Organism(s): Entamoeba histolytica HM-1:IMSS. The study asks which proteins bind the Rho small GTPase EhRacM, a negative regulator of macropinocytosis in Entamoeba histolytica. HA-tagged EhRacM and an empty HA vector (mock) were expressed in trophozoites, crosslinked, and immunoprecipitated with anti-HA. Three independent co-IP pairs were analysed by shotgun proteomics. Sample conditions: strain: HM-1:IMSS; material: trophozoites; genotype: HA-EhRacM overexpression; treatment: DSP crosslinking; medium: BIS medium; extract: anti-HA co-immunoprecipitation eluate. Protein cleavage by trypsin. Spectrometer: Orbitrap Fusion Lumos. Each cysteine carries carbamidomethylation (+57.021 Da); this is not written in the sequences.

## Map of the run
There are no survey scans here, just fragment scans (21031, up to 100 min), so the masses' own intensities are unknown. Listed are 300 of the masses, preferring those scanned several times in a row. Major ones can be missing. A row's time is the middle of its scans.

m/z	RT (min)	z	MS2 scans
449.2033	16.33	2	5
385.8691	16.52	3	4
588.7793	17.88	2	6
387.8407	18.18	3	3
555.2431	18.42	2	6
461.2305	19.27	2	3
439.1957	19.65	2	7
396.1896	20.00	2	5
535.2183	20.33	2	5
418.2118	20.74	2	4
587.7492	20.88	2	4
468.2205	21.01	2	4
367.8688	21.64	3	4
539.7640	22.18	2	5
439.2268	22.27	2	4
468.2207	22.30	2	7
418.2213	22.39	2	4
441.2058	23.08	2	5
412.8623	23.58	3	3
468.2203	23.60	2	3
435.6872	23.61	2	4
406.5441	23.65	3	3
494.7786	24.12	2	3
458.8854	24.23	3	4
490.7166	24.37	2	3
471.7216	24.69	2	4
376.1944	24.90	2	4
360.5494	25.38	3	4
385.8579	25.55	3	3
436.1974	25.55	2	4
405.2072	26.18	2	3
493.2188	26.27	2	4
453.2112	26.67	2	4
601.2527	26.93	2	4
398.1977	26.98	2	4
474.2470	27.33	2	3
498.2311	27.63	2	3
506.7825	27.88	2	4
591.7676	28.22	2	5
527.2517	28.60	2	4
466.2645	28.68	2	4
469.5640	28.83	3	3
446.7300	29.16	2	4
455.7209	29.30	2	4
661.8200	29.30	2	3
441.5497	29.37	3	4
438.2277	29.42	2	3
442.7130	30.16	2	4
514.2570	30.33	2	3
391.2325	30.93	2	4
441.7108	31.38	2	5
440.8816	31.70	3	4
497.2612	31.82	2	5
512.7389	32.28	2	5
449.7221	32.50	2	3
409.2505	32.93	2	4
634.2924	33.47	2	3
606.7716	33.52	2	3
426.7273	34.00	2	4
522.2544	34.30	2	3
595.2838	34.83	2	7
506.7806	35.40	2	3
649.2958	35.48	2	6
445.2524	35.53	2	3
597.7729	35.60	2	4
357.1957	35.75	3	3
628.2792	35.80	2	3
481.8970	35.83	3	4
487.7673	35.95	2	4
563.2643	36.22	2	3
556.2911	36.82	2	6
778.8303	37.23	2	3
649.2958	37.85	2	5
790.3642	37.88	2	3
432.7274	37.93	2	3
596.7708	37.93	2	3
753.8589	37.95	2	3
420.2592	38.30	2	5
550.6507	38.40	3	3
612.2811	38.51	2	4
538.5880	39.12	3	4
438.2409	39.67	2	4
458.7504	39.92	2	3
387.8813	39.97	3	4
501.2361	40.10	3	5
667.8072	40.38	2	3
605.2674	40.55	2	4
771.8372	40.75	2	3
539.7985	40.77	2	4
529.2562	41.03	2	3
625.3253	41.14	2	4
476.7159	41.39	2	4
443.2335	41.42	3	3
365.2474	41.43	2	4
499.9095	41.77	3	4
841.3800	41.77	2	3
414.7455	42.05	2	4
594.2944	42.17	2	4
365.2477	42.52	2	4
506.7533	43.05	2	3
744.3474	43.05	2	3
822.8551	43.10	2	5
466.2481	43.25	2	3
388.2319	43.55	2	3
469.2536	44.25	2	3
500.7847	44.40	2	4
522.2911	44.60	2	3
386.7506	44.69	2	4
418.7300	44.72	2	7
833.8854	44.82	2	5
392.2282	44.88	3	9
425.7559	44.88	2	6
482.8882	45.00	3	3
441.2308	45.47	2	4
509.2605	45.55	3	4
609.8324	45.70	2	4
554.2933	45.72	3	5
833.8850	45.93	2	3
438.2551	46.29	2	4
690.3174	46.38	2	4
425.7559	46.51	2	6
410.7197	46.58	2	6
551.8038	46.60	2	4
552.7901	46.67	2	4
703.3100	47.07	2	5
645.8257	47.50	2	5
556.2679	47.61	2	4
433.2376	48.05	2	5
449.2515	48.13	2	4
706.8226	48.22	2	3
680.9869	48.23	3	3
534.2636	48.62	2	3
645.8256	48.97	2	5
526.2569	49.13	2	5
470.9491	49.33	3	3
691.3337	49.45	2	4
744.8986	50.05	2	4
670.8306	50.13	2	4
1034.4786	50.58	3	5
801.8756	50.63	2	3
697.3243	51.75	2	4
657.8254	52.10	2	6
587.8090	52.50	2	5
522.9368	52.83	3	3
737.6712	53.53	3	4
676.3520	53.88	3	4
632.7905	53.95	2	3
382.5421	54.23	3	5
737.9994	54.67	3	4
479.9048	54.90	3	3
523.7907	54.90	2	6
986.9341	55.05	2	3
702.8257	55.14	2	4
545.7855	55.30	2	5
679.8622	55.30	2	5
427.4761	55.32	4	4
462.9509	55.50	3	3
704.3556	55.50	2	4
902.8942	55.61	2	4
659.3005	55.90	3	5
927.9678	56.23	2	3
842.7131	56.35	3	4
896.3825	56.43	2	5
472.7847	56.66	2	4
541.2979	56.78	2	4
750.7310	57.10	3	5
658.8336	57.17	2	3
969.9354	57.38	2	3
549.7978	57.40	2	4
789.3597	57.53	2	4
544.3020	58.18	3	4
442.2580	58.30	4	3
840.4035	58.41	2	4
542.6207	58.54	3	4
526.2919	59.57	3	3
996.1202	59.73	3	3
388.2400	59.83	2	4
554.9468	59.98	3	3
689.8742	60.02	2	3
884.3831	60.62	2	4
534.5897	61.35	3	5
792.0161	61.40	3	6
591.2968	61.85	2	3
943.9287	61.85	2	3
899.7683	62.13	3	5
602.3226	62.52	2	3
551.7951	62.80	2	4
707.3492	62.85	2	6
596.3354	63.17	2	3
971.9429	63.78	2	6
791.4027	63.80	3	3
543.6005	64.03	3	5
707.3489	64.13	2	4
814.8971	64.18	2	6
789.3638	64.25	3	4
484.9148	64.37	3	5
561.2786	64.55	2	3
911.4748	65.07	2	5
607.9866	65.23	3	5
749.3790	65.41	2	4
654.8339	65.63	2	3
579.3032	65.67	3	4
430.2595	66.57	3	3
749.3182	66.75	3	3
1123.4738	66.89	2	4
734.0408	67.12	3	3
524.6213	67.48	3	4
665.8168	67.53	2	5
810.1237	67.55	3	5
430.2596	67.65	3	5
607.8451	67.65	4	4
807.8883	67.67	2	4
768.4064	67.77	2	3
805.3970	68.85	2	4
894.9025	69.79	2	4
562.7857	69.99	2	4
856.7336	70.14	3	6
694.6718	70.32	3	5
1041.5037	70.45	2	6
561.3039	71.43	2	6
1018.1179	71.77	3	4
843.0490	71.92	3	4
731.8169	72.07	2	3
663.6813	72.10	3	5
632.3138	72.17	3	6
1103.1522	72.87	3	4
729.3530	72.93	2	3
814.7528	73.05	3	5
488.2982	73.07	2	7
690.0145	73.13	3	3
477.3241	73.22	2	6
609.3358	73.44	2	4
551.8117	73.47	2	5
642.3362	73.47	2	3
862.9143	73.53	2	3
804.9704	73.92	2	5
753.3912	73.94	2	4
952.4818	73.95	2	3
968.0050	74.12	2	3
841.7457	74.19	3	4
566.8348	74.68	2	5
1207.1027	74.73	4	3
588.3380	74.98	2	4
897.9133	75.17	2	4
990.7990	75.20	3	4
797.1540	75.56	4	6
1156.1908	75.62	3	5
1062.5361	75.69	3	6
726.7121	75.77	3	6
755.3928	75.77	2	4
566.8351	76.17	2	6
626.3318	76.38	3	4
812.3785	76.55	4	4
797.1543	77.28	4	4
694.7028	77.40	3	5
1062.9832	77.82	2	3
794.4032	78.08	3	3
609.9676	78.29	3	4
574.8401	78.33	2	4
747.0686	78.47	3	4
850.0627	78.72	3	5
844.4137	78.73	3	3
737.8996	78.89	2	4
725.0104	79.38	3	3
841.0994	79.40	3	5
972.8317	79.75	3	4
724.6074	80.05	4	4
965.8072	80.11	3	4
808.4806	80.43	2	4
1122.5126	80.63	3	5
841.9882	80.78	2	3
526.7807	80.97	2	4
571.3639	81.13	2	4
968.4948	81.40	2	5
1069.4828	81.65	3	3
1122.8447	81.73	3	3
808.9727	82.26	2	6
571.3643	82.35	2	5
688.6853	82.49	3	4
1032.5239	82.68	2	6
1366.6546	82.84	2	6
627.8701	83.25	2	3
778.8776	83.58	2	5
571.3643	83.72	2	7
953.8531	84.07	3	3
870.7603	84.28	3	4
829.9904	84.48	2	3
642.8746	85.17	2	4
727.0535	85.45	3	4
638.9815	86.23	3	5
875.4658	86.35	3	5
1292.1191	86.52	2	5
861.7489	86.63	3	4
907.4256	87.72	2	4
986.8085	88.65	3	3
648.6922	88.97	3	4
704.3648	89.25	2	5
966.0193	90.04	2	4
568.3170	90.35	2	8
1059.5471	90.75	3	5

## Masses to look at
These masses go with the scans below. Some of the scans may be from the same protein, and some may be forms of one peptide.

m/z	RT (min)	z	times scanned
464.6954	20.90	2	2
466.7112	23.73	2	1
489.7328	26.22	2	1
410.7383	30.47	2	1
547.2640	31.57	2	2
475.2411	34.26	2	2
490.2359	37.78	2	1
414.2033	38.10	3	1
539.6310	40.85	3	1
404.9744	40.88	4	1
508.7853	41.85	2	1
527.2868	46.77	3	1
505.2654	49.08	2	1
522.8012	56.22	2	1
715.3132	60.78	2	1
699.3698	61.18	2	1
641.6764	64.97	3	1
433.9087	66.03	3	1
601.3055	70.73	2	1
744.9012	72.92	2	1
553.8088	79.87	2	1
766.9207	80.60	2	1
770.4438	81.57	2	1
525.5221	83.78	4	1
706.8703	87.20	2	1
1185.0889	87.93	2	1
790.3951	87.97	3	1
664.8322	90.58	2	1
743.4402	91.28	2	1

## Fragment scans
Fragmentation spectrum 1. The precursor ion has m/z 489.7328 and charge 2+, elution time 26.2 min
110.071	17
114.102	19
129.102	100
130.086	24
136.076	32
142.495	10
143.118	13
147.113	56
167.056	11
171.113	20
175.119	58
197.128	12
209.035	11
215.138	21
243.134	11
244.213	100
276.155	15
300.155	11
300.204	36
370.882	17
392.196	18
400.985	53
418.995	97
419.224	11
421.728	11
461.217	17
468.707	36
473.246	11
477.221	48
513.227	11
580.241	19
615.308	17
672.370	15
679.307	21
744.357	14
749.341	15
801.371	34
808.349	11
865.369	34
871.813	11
Labelled peaks: 175.119 y1 | 580.241 y4 | 679.307 y5 | 808.349 y6 | 865.369 y7 | 171.113 b2 | 300.155 b3 | 615.308 y5-CH4SO | 801.371 y7-CH4SO | 143.118 a2
Interpretation: IGEVEM[Oxidation]ER
Confidence: 99%
Source protein: Midasin (EHI_153780, C4LSF8)

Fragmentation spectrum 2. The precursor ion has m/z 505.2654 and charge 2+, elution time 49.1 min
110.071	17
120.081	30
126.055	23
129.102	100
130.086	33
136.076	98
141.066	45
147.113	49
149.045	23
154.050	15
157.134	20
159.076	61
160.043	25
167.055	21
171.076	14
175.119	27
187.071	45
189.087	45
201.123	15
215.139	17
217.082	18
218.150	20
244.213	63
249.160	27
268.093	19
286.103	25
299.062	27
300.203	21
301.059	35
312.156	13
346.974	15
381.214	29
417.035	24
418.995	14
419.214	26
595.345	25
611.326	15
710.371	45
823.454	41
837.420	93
Labelled peaks: 147.113 y1 | 218.150 y2 | 381.214 y3 | 595.345 y5 | 710.371 y6 | 823.454 y7 | 187.071 b2 | 129.102 y1-H2O | 130.086 y1-NH3 | 201.123 y2-NH3 | 159.076 a2 | 136.076 Imm-Y
Interpretation: GELDTLYAK
Confidence: 99%
Source protein: Inositol polyphosphate 5-phosphatase, putative (EHI_153490, C4LSE0)

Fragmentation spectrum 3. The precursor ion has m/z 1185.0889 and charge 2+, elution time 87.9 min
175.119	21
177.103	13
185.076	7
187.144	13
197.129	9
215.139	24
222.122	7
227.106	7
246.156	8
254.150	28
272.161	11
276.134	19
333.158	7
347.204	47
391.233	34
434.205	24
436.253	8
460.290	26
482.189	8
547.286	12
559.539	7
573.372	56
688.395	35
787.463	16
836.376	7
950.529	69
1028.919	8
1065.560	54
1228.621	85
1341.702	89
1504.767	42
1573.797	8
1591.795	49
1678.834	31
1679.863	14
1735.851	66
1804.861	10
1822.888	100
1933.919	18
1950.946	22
Labelled peaks: 175.119 y1 | 246.156 y2 | 347.204 y3 | 460.290 y4 | 573.372 y5 | 688.395 y6 | 787.463 y7 | 950.529 y8 | 1065.560 y9 | 1228.621 y10 | 1341.702 y11 | 1504.767 y12 | 1591.795 y13 | 1678.834 y14 | 1735.851 y15 | 1822.888 y16 | 1950.946 y17 | 215.139 b2 | 272.161 b3 | 547.286 b5 | 1573.797 y13-H2O | 1804.861 y16-H2O | 1933.919 y17-NH3 | 197.129 b2-H2O | 254.150 b3-H2O | 187.144 a2 | 276.134 internal FQ | 333.158 internal GFQ | 434.205 internal TGFQ
Interpretation: ITGFQSGSSYLYDYVDLITAR
Confidence: 99%
Source protein: Histidine acid phosphatase family protein (EHI_039860, C4MA90)

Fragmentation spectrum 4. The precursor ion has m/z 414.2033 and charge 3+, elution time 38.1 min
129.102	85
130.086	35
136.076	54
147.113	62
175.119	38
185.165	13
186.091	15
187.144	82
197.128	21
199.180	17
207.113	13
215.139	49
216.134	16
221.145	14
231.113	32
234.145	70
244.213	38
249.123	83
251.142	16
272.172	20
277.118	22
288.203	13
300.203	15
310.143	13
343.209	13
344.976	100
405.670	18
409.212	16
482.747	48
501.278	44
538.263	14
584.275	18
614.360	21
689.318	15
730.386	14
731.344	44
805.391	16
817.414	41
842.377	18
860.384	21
Labelled peaks: 147.113 y1 | 234.145 y2 | 730.386 y6 | 817.414 y7 | 409.212 y7++ | 482.747 y8++ | 277.118 b2 | 129.102 y1-H2O | 130.086 y1-NH3 | 216.134 y2-H2O | 538.263 y9-H2O++ | 249.123 a2
Interpretation: FEFSQRPDSK
Confidence: 99%
Source protein: Inositol polyphosphate 5-phosphatase, putative (EHI_153490, C4LSE0)

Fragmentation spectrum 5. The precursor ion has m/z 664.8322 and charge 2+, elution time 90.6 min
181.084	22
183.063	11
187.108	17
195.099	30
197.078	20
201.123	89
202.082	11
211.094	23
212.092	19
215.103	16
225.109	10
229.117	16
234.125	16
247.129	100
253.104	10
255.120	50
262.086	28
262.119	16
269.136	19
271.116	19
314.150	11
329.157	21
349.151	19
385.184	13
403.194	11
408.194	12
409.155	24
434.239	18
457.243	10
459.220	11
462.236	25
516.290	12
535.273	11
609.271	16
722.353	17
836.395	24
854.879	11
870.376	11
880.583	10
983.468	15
Labelled peaks: 247.129 y2 | 201.123 b2 | 462.236 b4 | 722.353 b6 | 836.395 b7 | 983.468 b8 | 229.117 y2-H2O | 434.239 a4 | 349.151 internal SNF | 408.194 internal FLM[Oxidation] | 409.155 internal M[Oxidation]NF
Interpretation: ISNFLM[Oxidation]NFVDI
Confidence: 99%
Source protein: Inositol polyphosphate 5-phosphatase, putative (EHI_153490, C4LSE0)

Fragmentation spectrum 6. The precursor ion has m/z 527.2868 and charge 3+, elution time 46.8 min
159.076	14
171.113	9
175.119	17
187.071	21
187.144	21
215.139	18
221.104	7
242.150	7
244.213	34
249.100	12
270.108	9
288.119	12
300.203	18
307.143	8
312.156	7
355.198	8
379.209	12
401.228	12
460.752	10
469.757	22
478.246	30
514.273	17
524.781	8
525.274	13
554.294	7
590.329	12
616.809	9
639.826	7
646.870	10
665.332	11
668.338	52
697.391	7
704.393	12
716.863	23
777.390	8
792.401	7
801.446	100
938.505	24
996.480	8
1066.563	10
Labelled peaks: 175.119 y1 | 704.393 y6 | 801.446 y7 | 401.228 y7++ | 938.505 y8 | 469.757 y8++ | 1066.563 y9 | 590.329 y10++ | 646.870 y11++ | 697.391 y12++ | 187.071 b2 | 288.119 b3 | 460.752 y8-H2O++ | 524.781 y9-H2O++ | 525.274 y9-NH3++ | 270.108 b3-H2O | 159.076 a2 | 187.144 internal TL-CO | 215.139 internal TL | 242.150 internal IQ | 379.209 internal IQH
Interpretation: ADTLIQHPTEVTVR
Confidence: 99%
Source protein: Inositol polyphosphate 5-phosphatase, putative (EHI_153490, C4LSE0)

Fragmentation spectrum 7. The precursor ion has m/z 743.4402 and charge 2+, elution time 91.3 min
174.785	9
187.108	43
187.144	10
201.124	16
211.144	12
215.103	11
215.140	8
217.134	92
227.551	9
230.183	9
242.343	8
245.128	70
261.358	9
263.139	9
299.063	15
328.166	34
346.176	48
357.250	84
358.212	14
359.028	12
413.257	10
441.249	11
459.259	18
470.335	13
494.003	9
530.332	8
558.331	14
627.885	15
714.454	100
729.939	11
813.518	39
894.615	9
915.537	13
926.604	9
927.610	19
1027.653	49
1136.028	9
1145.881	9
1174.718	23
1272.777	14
Labelled peaks: 357.250 y3 | 470.335 y4 | 714.454 y6 | 813.518 y7 | 926.604 y8 | 1027.653 y9 | 1174.718 y10 | 215.103 b2 | 627.885 y11-NH3++ | 187.108 a2 | 187.144 internal TI-CO | 211.144 internal LP | 215.140 internal TI | 217.134 internal PF-CO | 245.128 internal PF | 328.166 internal PFT-H2O | 346.176 internal PFT | 358.212 internal PFL | 459.259 internal PFTI | 558.331 internal PFTIV
Interpretation: DVPFTIVPFLPIK
Confidence: 99%
Source protein: Uncharacterized protein (EHI_171290, C4M6P1)

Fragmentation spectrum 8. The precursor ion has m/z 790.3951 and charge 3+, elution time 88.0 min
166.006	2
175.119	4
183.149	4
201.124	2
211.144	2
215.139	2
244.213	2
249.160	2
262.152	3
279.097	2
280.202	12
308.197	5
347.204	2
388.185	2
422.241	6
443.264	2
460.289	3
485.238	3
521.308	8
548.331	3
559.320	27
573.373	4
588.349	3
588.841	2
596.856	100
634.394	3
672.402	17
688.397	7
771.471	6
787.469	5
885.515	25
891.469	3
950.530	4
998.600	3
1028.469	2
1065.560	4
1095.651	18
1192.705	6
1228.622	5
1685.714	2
Same neutral mass as scan 3, in a different charge state and at about the same time. Shared peaks include scan 3's y3, y4, y5, y6, y7, y8, y9 and y10.
Labelled peaks: 175.119 y1 | 347.204 y3 | 460.289 y4 | 573.373 y5 | 688.397 y6 | 787.469 y7 | 950.530 y8 | 1065.560 y9 | 1228.622 y10 | 215.139 b2 | 1028.469 b10 | 443.264 y4-NH3
Interpretation: ITGFQSGSSYLYDYVDLITAR
Confidence: 90%
Source protein: Histidine acid phosphatase family protein (EHI_039860, C4MA90)

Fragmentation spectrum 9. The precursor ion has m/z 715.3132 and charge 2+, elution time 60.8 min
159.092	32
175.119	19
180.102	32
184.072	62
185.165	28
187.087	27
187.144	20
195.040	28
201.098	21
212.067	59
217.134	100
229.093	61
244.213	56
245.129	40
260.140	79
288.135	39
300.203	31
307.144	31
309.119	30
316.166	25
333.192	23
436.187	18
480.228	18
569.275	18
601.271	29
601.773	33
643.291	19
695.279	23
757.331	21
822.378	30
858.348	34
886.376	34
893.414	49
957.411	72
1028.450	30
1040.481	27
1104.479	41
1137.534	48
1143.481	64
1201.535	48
Labelled peaks: 333.192 y2 | 480.228 y3 | 643.291 y4 | 757.331 y5 | 886.376 y6 | 957.411 y7 | 1104.479 y8 | 1201.535 y9 | 601.271 y9++ | 229.093 b2 | 316.166 y2-NH3 | 822.378 y6-CH4SO | 893.414 y7-CH4SO | 1040.481 y8-CH4SO | 1137.534 y9-CH4SO | 569.275 y9-CH4SO++ | 212.067 b2-NH3 | 309.119 b3-NH3 | 201.098 a2 | 159.092 Imm-W | 601.773 y9++ isotope
Interpretation: NNPFAENYM[Oxidation]WK
Confidence: 99%
Source protein: Histidine acid phosphatase family protein (EHI_039860, C4MA90)

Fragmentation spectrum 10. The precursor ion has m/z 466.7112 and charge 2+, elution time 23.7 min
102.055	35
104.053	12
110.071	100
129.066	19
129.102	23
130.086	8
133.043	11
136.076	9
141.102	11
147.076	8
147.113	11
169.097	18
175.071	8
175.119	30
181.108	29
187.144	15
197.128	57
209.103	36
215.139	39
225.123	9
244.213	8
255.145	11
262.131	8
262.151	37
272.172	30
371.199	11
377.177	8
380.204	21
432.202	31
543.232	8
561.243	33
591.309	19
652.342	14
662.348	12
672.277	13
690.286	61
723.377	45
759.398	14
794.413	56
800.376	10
Labelled peaks: 175.119 y1 | 272.172 y2 | 432.202 y3 | 561.243 y4 | 690.286 y5 | 255.145 y2-NH3 | 543.232 y4-H2O | 672.277 y5-H2O | 225.123 b2-H2O | 102.055 a1 | 215.139 a2 | 133.043 Imm-C(cam)
Interpretation: EIEECPR
Confidence: 99%
Source protein: Ferric oxidoreductase domain-containing protein (EHI_170000, C4M1C2)

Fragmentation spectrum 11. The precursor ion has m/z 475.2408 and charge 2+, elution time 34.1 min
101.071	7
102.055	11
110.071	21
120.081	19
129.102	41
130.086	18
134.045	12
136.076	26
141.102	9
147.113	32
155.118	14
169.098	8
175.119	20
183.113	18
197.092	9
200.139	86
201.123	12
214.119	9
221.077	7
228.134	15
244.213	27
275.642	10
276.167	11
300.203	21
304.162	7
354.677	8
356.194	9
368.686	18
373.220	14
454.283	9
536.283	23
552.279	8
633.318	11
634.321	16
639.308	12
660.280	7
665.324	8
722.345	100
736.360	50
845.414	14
Labelled peaks: 175.119 y1 | 276.167 y2 | 373.220 y3 | 536.283 y4 | 665.324 y5 | 722.345 y6 | 228.134 b2 | 356.194 y3-NH3 | 200.139 a2 | 102.055 Imm-E | 136.076 Imm-Y
Interpretation: NIGEYPTR
Confidence: 99%
Source protein: Inositol polyphosphate 5-phosphatase, putative (EHI_153490, C4LSE0)

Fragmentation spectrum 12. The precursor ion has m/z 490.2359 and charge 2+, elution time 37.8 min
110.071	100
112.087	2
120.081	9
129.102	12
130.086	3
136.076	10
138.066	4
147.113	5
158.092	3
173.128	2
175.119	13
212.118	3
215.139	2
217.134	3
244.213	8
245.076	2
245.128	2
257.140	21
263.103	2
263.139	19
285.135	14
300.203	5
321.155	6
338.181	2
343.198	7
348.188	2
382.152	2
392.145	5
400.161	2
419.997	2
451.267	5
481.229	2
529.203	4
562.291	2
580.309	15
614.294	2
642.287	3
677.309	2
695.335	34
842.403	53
Labelled peaks: 175.119 y1 | 338.181 y2 | 451.267 y3 | 580.309 y4 | 695.335 y5 | 842.403 y6 | 285.135 b2 | 400.161 b3 | 529.203 b4 | 642.287 b5 | 158.092 y1-NH3 | 321.155 y2-NH3 | 382.152 b3-H2O | 257.140 a2 | 614.294 a5 | 481.229 precursor-H2O++ | 245.076 internal DE | 263.103 internal FD | 392.145 internal FDE | 110.071 Imm-H | 112.087 Imm-R-NH3 | 120.081 Imm-F | 136.076 Imm-Y
Interpretation: HFDEIYR
Confidence: 99%
Source protein: Histidine acid phosphatase family protein (EHI_039860, C4MA90)

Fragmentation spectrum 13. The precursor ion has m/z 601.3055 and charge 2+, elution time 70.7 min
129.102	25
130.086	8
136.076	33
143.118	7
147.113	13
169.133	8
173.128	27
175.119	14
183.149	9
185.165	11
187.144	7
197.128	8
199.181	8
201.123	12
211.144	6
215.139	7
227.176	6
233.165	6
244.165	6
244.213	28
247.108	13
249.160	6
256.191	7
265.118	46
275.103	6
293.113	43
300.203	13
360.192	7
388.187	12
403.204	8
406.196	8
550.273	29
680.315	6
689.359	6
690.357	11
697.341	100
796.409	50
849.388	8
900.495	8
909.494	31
Labelled peaks: 175.119 y1 | 403.204 y3 | 550.273 y4 | 697.341 y5 | 796.409 y6 | 909.494 y7 | 293.113 b2 | 406.196 b3 | 680.315 y5-NH3 | 275.103 b2-H2O | 388.187 b3-H2O | 265.118 a2 | 136.076 Imm-Y
Interpretation: EYLVFFNNR
Confidence: 99%
Source protein: Uncharacterized protein (EHI_128900, C4MBS4)

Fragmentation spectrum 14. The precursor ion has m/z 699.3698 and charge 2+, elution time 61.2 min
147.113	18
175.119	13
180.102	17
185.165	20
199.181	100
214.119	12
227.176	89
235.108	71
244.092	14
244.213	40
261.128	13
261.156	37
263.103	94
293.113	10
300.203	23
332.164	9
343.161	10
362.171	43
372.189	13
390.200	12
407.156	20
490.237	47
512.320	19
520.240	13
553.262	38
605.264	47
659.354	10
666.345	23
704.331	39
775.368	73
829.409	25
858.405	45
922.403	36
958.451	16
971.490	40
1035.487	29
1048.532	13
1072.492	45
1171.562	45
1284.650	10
Labelled peaks: 147.113 y1 | 261.156 y2 | 390.200 y3 | 553.262 y4 | 666.345 y5 | 829.409 y6 | 958.451 y7 | 1072.492 y8 | 1171.562 y9 | 1284.650 y10 | 227.176 b2 | 372.189 y3-H2O | 199.181 a2 | 343.161 internal VNE | 407.156 internal NEY | 520.240 internal NEYL
Interpretation: ILVNEYLYENK
Confidence: 99%
Source protein: Histidine acid phosphatase family protein (EHI_039860, C4MA90)
Probable second peptide in the scan: DFVLM[Oxidation]AVDGNSGR, 2+, precursor 698.83. Ions: 175.119 y1 | 263.103 b2 | 362.171 b3 | 490.237 y5 | 605.264 y6 | 704.331 y7 | 775.368 y8 | 922.403 y9 | 1035.487 y10

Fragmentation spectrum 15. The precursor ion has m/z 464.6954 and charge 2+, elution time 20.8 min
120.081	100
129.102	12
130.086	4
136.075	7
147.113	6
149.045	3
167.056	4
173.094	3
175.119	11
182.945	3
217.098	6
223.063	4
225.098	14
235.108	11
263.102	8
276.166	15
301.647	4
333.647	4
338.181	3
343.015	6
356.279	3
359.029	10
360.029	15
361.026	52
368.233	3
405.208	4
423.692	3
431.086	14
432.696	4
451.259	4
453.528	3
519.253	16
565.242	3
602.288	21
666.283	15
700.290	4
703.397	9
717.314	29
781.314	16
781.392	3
Labelled peaks: 175.119 y1 | 276.166 y2 | 405.208 y3 | 519.253 y4 | 666.283 y5 | 333.647 y5++ | 781.314 y6 | 263.102 b2 | 602.288 y5-CH4SO | 301.647 y5-CH4SO++ | 717.314 y6-CH4SO | 235.108 a2 | 432.696 precursor-CH4SO++ | 120.081 Imm-F
Interpretation: FDM[Oxidation]NETR
Confidence: 99%
Source protein: Inositol polyphosphate 5-phosphatase, putative (EHI_153490, C4LSE0)

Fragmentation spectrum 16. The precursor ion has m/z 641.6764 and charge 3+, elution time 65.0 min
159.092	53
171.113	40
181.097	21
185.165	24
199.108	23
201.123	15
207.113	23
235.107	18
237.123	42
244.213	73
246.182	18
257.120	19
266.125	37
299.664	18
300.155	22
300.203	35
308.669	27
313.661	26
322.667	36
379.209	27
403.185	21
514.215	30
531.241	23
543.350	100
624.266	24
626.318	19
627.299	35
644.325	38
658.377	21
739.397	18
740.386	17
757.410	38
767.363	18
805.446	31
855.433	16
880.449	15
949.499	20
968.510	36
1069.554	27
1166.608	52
Labelled peaks: 246.182 y2 | 543.350 y5 | 658.377 y6 | 805.446 y7 | 968.510 y8 | 1069.554 y9 | 1166.608 y10 | 266.125 b2 | 403.185 b3 | 531.241 b4 | 644.325 b5 | 322.667 b5++ | 757.410 b6 | 379.209 b6++ | 514.215 b4-NH3 | 257.120 b4-H2O++ | 626.318 b5-H2O | 627.299 b5-NH3 | 313.661 b5-H2O++ | 739.397 b6-H2O | 740.386 b6-NH3 | 880.449 b15-NH3++ | 171.113 internal PT-CO | 181.097 internal PT-H2O | 199.108 internal PT | 201.123 internal SI | 624.266 internal PTYFD
Interpretation: QHHQLLPTYFDPSIVK
Confidence: 99%
Source protein: Histidine acid phosphatase family protein (EHI_039860, C4MA90)

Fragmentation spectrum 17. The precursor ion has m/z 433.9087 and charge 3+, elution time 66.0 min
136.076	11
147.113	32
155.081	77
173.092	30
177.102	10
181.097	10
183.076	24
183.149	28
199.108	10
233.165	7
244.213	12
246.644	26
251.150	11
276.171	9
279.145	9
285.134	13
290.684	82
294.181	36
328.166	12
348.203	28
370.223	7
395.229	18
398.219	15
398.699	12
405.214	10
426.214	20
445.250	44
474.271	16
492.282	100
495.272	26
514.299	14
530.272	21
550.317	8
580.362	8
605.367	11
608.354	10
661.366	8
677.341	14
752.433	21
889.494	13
Labelled peaks: 147.113 y1 | 294.181 y2 | 395.229 y3 | 492.282 y4 | 246.644 y4++ | 605.367 y5 | 752.433 y6 | 889.494 y7 | 445.250 y7++ | 550.317 y9++ | 276.171 y2-H2O | 474.271 y4-H2O | 183.076 b2-H2O | 530.272 b5-H2O | 677.341 b6-H2O | 173.092 a2 | 181.097 internal PT-H2O | 199.108 internal PT | 251.150 internal IH | 285.134 internal HF | 348.203 internal PIH | 398.219 internal IHF | 495.272 internal PIHF | 608.354 internal PIHFI
Interpretation: EAPIHFIPTFK
Confidence: 99%
Source protein: Inositol polyphosphate 5-phosphatase, putative (EHI_153490, C4LSE0)

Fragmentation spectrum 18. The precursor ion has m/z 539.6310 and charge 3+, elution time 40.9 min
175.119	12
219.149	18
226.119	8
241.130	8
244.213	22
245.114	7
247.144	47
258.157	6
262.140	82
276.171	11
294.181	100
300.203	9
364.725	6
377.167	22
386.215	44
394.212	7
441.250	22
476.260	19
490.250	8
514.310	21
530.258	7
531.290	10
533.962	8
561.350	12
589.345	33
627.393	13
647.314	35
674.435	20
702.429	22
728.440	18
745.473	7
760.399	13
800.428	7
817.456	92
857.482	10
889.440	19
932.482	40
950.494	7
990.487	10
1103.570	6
Labelled peaks: 175.119 y1 | 386.215 y3 | 514.310 y4 | 627.393 y5 | 728.440 y6 | 364.725 y6++ | 857.482 y7 | 258.157 b2 | 647.314 b5 | 760.399 b6 | 889.440 b7 | 990.487 b8 | 1103.570 b9 | 241.130 b2-NH3
Interpretation: TRPYEIETLKPNR
Confidence: 99%
Source protein: Histidine acid phosphatase family protein (EHI_039860, C4MA90)
Probable second peptide in the scan: RGYVIIDDK, 2+, precursor 539.80. Ions: 262.140 y2 | 377.167 y3 | 476.260 b4 | 490.250 y4 | 589.345 b5 | 702.429 b6 | 817.456 b7 | 932.482 b8

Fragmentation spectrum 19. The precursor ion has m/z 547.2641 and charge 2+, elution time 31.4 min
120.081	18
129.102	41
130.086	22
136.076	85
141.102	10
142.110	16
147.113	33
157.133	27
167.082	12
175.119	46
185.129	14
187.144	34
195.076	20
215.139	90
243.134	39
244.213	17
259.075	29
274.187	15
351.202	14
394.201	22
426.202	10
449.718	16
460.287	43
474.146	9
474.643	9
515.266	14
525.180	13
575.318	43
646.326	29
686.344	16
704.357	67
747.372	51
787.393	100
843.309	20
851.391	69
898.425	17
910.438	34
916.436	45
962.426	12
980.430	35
Labelled peaks: 175.119 y1 | 274.187 y2 | 460.287 y4 | 575.318 y5 | 704.357 y6 | 851.391 y7 | 426.202 y7++ | 980.430 y8 | 243.134 b2 | 686.344 y6-H2O | 787.393 y7-CH4SO | 394.201 y7-CH4SO++ | 916.436 y8-CH4SO | 962.426 y8-H2O | 215.139 a2 | 515.266 precursor-CH4SO++
Interpretation: IEM[Oxidation]EDSVVR
Confidence: 99%
Source protein: Inositol polyphosphate 5-phosphatase, putative (EHI_153490, C4LSE0)

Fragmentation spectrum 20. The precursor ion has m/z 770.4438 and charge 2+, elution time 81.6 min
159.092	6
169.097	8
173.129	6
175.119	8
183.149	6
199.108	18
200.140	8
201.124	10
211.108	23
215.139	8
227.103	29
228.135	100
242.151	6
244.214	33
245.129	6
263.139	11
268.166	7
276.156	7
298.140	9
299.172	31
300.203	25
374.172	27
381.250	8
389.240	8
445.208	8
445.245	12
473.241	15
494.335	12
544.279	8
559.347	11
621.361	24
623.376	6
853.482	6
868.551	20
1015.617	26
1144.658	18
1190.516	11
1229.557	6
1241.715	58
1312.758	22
Labelled peaks: 276.156 y2 | 389.240 y3 | 559.347 y5 | 868.551 y8 | 1015.617 y9 | 1144.658 y10 | 1241.715 y11 | 621.361 y11++ | 1312.758 y12 | 228.135 b2 | 299.172 b3 | 211.108 b2-NH3 | 200.140 a2 | 169.097 internal AP | 199.108 internal PE-CO | 227.103 internal PE | 268.166 internal PLG | 298.140 internal APE | 374.172 internal PEF | 381.250 internal PLGI | 445.208 internal APEF | 473.241 internal PEFV | 494.335 internal PLGIL | 623.376 internal PLGILE
Interpretation: VQAPEFVPLGILEK
Confidence: 99%
Source protein: Midasin (EHI_153780, C4LSF8)

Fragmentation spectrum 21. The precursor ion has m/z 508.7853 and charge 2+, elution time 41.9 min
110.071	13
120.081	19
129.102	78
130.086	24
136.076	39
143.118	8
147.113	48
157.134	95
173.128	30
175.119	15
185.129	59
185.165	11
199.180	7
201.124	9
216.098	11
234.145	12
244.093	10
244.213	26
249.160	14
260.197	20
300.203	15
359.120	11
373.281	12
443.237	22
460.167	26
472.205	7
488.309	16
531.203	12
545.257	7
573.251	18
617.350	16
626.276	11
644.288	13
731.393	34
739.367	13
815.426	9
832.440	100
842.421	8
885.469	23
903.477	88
Labelled peaks: 147.113 y1 | 260.197 y2 | 373.281 y3 | 488.309 y4 | 617.350 y5 | 731.393 y6 | 832.440 y7 | 903.477 y8 | 185.129 b2 | 644.288 b6 | 129.102 y1-H2O | 130.086 y1-NH3 | 885.469 y8-H2O | 443.237 y8-H2O++ | 626.276 b6-H2O | 739.367 b7-H2O | 157.134 a2 | 216.098 internal TN | 244.093 internal NE | 359.120 internal NED | 460.167 internal TNED | 472.205 internal NEDI
Interpretation: IATNEDIIK
Confidence: 99%
Source protein: Histidine acid phosphatase family protein (EHI_039860, C4MA90)

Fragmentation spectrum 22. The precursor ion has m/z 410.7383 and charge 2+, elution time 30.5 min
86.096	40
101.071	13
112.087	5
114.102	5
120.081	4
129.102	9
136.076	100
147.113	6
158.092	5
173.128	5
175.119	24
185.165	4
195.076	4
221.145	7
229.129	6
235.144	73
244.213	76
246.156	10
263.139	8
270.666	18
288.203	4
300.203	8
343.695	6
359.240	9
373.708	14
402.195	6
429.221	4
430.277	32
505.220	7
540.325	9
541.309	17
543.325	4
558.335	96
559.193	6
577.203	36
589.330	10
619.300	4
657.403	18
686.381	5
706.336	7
Labelled peaks: 175.119 y1 | 246.156 y2 | 359.240 y3 | 430.277 y4 | 558.335 y5 | 657.403 y6 | 263.139 b2 | 158.092 y1-NH3 | 229.129 y2-NH3 | 541.309 y5-NH3 | 235.144 a2 | 86.096 Imm-L/I | 101.071 Imm-Q | 112.087 Imm-R-NH3 | 136.076 Imm-Y
Interpretation: YVQAIAR
Confidence: 99%
Source protein: Histidine acid phosphatase family protein (EHI_039860, C4MA90)

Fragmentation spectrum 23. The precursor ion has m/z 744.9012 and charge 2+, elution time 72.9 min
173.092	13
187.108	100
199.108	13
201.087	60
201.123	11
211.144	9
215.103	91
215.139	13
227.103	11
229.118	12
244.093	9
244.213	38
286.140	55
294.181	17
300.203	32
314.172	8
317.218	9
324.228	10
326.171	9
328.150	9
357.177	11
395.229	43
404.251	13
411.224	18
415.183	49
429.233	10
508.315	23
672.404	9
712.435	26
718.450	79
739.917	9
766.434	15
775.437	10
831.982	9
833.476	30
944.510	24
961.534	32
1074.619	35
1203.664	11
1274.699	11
Labelled peaks: 294.181 y2 | 395.229 y3 | 508.315 y4 | 718.450 y6 | 833.476 y7 | 961.534 y8 | 1074.619 y9 | 1203.664 y10 | 1274.699 y11 | 215.103 b2 | 286.140 b3 | 415.183 b4 | 944.510 y8-NH3 | 187.108 a2 | 173.092 internal AE-CO | 201.087 internal AE | 211.144 internal PI | 215.139 internal IT | 244.093 internal QD | 314.172 internal AEI | 324.228 internal PII | 326.171 internal DPI | 357.177 internal IQD
Interpretation: DVAEIQDPIITFK
Confidence: 99%
Source protein: Inositol polyphosphate 5-phosphatase, putative (EHI_153490, C4LSE0)

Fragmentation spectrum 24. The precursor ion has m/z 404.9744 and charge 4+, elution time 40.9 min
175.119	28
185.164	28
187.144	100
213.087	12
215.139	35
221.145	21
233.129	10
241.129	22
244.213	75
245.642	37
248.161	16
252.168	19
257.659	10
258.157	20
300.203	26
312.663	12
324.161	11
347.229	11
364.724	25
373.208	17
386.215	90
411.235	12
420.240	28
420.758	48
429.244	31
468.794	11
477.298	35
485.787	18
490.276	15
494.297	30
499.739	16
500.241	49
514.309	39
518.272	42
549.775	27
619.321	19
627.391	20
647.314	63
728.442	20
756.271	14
The same neutral mass as scan 18, at another charge and at about the same time. Shared peaks include scan 18's b2, b5, y1, y3, y4, y5, y6 and y6++.
Labelled peaks: 175.119 y1 | 386.215 y3 | 514.309 y4 | 257.659 y4++ | 627.391 y5 | 728.442 y6 | 364.724 y6++ | 429.244 y7++ | 485.787 y8++ | 258.157 b2 | 518.272 b4 | 647.314 b5 | 324.161 b5++ | 420.240 y7-H2O++ | 241.129 b2-NH3 | 490.276 a4 | 619.321 a5 | 187.144 internal TL-CO | 215.139 internal TL
Interpretation: TRPYEIETLKPNR
Confidence: 99%
Source protein: Histidine acid phosphatase family protein (EHI_039860, C4MA90)

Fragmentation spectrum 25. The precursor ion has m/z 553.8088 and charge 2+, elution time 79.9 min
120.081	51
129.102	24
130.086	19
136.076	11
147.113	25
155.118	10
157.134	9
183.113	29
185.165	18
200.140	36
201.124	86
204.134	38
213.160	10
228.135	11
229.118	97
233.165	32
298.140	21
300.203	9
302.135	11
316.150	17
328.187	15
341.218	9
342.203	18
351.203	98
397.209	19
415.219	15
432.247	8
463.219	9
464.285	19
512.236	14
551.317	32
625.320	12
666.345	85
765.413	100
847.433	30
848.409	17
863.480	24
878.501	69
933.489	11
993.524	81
Labelled peaks: 147.113 y1 | 204.134 y2 | 351.203 y3 | 464.285 y4 | 551.317 y5 | 666.345 y6 | 765.413 y7 | 878.501 y8 | 993.524 y9 | 229.118 b2 | 342.203 b3 | 129.102 y1-H2O | 130.086 y1-NH3 | 625.320 b6-H2O | 201.124 a2 | 185.165 internal IV-CO | 213.160 internal IV | 298.140 internal DSI-H2O | 302.135 internal VDS | 316.150 internal DSI | 328.187 internal DIV | 415.219 internal IVDS | 463.219 internal DSIF | 120.081 Imm-F
Interpretation: IDIVDSIFGK
Confidence: 99%
Source protein: Inositol polyphosphate 5-phosphatase, putative (EHI_153490, C4LSE0)

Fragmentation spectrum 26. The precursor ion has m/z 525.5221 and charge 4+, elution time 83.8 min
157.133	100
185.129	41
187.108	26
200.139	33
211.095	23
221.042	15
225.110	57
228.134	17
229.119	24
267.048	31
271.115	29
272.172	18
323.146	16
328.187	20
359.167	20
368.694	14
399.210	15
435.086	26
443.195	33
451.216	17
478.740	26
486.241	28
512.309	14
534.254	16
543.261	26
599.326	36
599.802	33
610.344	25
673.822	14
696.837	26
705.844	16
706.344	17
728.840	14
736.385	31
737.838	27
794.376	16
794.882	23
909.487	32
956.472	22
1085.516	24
Labelled peaks: 399.210 y3 | 486.241 y4 | 599.326 y5 | 736.385 y6 | 368.694 y6++ | 956.472 y8 | 478.740 y8++ | 1085.516 y9 | 543.261 y9++ | 599.802 y10++ | 737.838 y12++ | 794.376 y13++ | 451.216 y15++++ | 185.129 b2 | 512.309 b5 | 534.254 y9-H2O++ | 705.844 y12-CH4SO++ | 728.840 y12-H2O++ | 157.133 a2 | 229.119 internal LD | 328.187 internal LDV | 706.344 y12-CH4SO++ isotope | 794.882 y13++ isotope
Interpretation: ALLDVIEM[Oxidation]LEGYHLSHSR
Confidence: 99%
Source protein: Midasin (EHI_153780, C4LSF8)

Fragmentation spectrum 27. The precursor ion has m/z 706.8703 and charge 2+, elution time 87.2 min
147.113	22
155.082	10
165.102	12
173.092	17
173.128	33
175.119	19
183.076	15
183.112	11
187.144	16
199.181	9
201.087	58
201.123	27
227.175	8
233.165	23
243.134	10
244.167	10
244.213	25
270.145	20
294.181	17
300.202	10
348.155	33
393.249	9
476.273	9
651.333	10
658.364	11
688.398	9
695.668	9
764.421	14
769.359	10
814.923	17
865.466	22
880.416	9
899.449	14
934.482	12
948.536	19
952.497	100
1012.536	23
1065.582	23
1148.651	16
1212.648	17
Labelled peaks: 147.113 y1 | 294.181 y2 | 393.249 y3 | 651.333 y5 | 764.421 y6 | 865.466 y7 | 952.497 y8 | 1065.582 y9 | 1212.648 y10 | 201.087 b2 | 348.155 b3 | 934.482 y8-H2O | 183.076 b2-H2O | 173.092 a2 | 173.128 internal IS-CO | 183.112 internal IS-H2O | 201.123 internal IS | 243.134 internal LE
Interpretation: EAFISTLEEVFK
Confidence: 99%
Source protein: Actin, putative (EHI_148100, C4LSY0)

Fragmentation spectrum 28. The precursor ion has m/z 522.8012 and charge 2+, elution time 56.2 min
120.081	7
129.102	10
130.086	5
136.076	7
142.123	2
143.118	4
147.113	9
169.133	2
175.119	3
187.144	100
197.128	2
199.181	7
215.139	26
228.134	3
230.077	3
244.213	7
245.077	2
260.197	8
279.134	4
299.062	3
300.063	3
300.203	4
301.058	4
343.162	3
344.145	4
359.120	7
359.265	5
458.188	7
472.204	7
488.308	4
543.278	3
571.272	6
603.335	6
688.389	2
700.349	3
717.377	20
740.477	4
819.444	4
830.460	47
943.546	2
Labelled peaks: 147.113 y1 | 260.197 y2 | 359.265 y3 | 488.308 y4 | 603.335 y5 | 717.377 y6 | 830.460 y7 | 943.546 y8 | 215.139 b2 | 129.102 y1-H2O | 130.086 y1-NH3 | 700.349 y6-NH3 | 197.128 b2-H2O | 187.144 a2 | 228.134 internal LN | 230.077 internal ND | 245.077 internal DE | 343.162 internal LND | 344.145 internal DEV | 359.120 internal NDE | 458.188 internal NDEV | 472.204 internal LNDE
Interpretation: TLLNDEVLK
Confidence: 99%
Source protein: Histidine acid phosphatase family protein (EHI_039860, C4MA90)

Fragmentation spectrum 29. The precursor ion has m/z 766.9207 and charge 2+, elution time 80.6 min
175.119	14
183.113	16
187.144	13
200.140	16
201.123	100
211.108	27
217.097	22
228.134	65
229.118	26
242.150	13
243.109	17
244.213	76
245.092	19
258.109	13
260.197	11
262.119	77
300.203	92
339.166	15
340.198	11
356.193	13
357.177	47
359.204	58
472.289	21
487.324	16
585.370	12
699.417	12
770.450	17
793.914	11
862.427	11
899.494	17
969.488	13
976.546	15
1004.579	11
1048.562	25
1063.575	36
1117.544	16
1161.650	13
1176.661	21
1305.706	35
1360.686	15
Labelled peaks: 260.197 y2 | 487.324 y4 | 976.546 y8 | 1063.575 y9 | 1176.661 y10 | 1305.706 y11 | 228.134 b2 | 357.177 b3 | 211.108 b2-NH3 | 339.166 b3-H2O | 200.140 a2
Interpretation: VQELSNDFINLLK
Confidence: 99%
Source protein: Uncharacterized protein (EHI_128900, C4MBS4)

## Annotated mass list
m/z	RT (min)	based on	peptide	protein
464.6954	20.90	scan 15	FDM[Oxidation]NETR	Inositol polyphosphate 5-phosphatase, putative (C4LSE0)
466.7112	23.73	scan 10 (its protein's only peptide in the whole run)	EIEECPR	Ferric oxidoreductase domain-containing protein (C4M1C2) (rests on one peptide)
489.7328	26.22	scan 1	IGEVEM[Oxidation]ER	Midasin (C4LSF8)
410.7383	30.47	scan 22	YVQAIAR	Histidine acid phosphatase family protein (C4MA90)
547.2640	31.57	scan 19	IEM[Oxidation]EDSVVR	Inositol polyphosphate 5-phosphatase, putative (C4LSE0)
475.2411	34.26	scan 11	NIGEYPTR	Inositol polyphosphate 5-phosphatase, putative (C4LSE0)
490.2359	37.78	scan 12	HFDEIYR	Histidine acid phosphatase family protein (C4MA90)
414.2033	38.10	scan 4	FEFSQRPDSK	Inositol polyphosphate 5-phosphatase, putative (C4LSE0)
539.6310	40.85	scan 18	TRPYEIETLKPNR	Histidine acid phosphatase family protein (C4MA90)
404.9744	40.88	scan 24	TRPYEIETLKPNR	Histidine acid phosphatase family protein (C4MA90)
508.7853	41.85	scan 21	IATNEDIIK	Histidine acid phosphatase family protein (C4MA90)
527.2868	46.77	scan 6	ADTLIQHPTEVTVR	Inositol polyphosphate 5-phosphatase, putative (C4LSE0)
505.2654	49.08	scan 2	GELDTLYAK	Inositol polyphosphate 5-phosphatase, putative (C4LSE0)
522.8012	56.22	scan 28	TLLNDEVLK	Histidine acid phosphatase family protein (C4MA90)
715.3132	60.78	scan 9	NNPFAENYM[Oxidation]WK	Histidine acid phosphatase family protein (C4MA90)
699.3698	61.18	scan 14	ILVNEYLYENK	Histidine acid phosphatase family protein (C4MA90)
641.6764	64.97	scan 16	QHHQLLPTYFDPSIVK	Histidine acid phosphatase family protein (C4MA90)
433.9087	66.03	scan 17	EAPIHFIPTFK	Inositol polyphosphate 5-phosphatase, putative (C4LSE0)
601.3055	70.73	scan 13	EYLVFFNNR	Uncharacterized protein (C4MBS4)
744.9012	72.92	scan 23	DVAEIQDPIITFK	Inositol polyphosphate 5-phosphatase, putative (C4LSE0)
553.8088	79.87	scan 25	IDIVDSIFGK	Inositol polyphosphate 5-phosphatase, putative (C4LSE0)
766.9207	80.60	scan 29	VQELSNDFINLLK	Uncharacterized protein (C4MBS4)
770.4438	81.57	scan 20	VQAPEFVPLGILEK	Midasin (C4LSF8)
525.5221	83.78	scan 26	ALLDVIEM[Oxidation]LEGYHLSHSR	Midasin (C4LSF8)
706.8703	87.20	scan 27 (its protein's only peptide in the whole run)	EAFISTLEEVFK	Actin, putative (C4LSY0) (rests on one peptide)
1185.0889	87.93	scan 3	ITGFQSGSSYLYDYVDLITAR	Histidine acid phosphatase family protein (C4MA90)
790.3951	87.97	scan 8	ITGFQSGSSYLYDYVDLITAR	Histidine acid phosphatase family protein (C4MA90)
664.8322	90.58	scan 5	ISNFLM[Oxidation]NFVDI	Inositol polyphosphate 5-phosphatase, putative (C4LSE0)
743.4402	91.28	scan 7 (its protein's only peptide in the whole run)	DVPFTIVPFLPIK	Uncharacterized protein (C4M6P1) (rests on one peptide)

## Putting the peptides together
- Scans 1, 20 and 26: 3 peptides of Midasin (EHI_153780, C4LSF8). These scans cover residues 1658-1665, 3228-3241 and 3315-3332 of its 4492 residues.
- Scans 2, 4, 5, 6, 11, 15, 17, 19, 23 and 25: 10 peptides of Inositol polyphosphate 5-phosphatase, putative (EHI_153490, C4LSE0). These scans cover residues 41-53, 270-276, 328-336, 342-350, 368-378, 490-507, 570-579, 624-637 and 754-764 of its 764 residues.
- Scans 3, 8, 9, 12, 14, 16, 18, 21, 22, 24 and 28: 9 peptides of Histidine acid phosphatase family protein (EHI_039860, C4MA90). These scans cover residues 34-40, 90-100, 122-144, 180-192, 205-213, 230-250, 272-282 and 361-369 of its 420 residues.
- Scans 13 and 29: 2 peptides of Uncharacterized protein (EHI_128900, C4MBS4). These scans cover residues 62-70 and 519-531 of its 593 residues.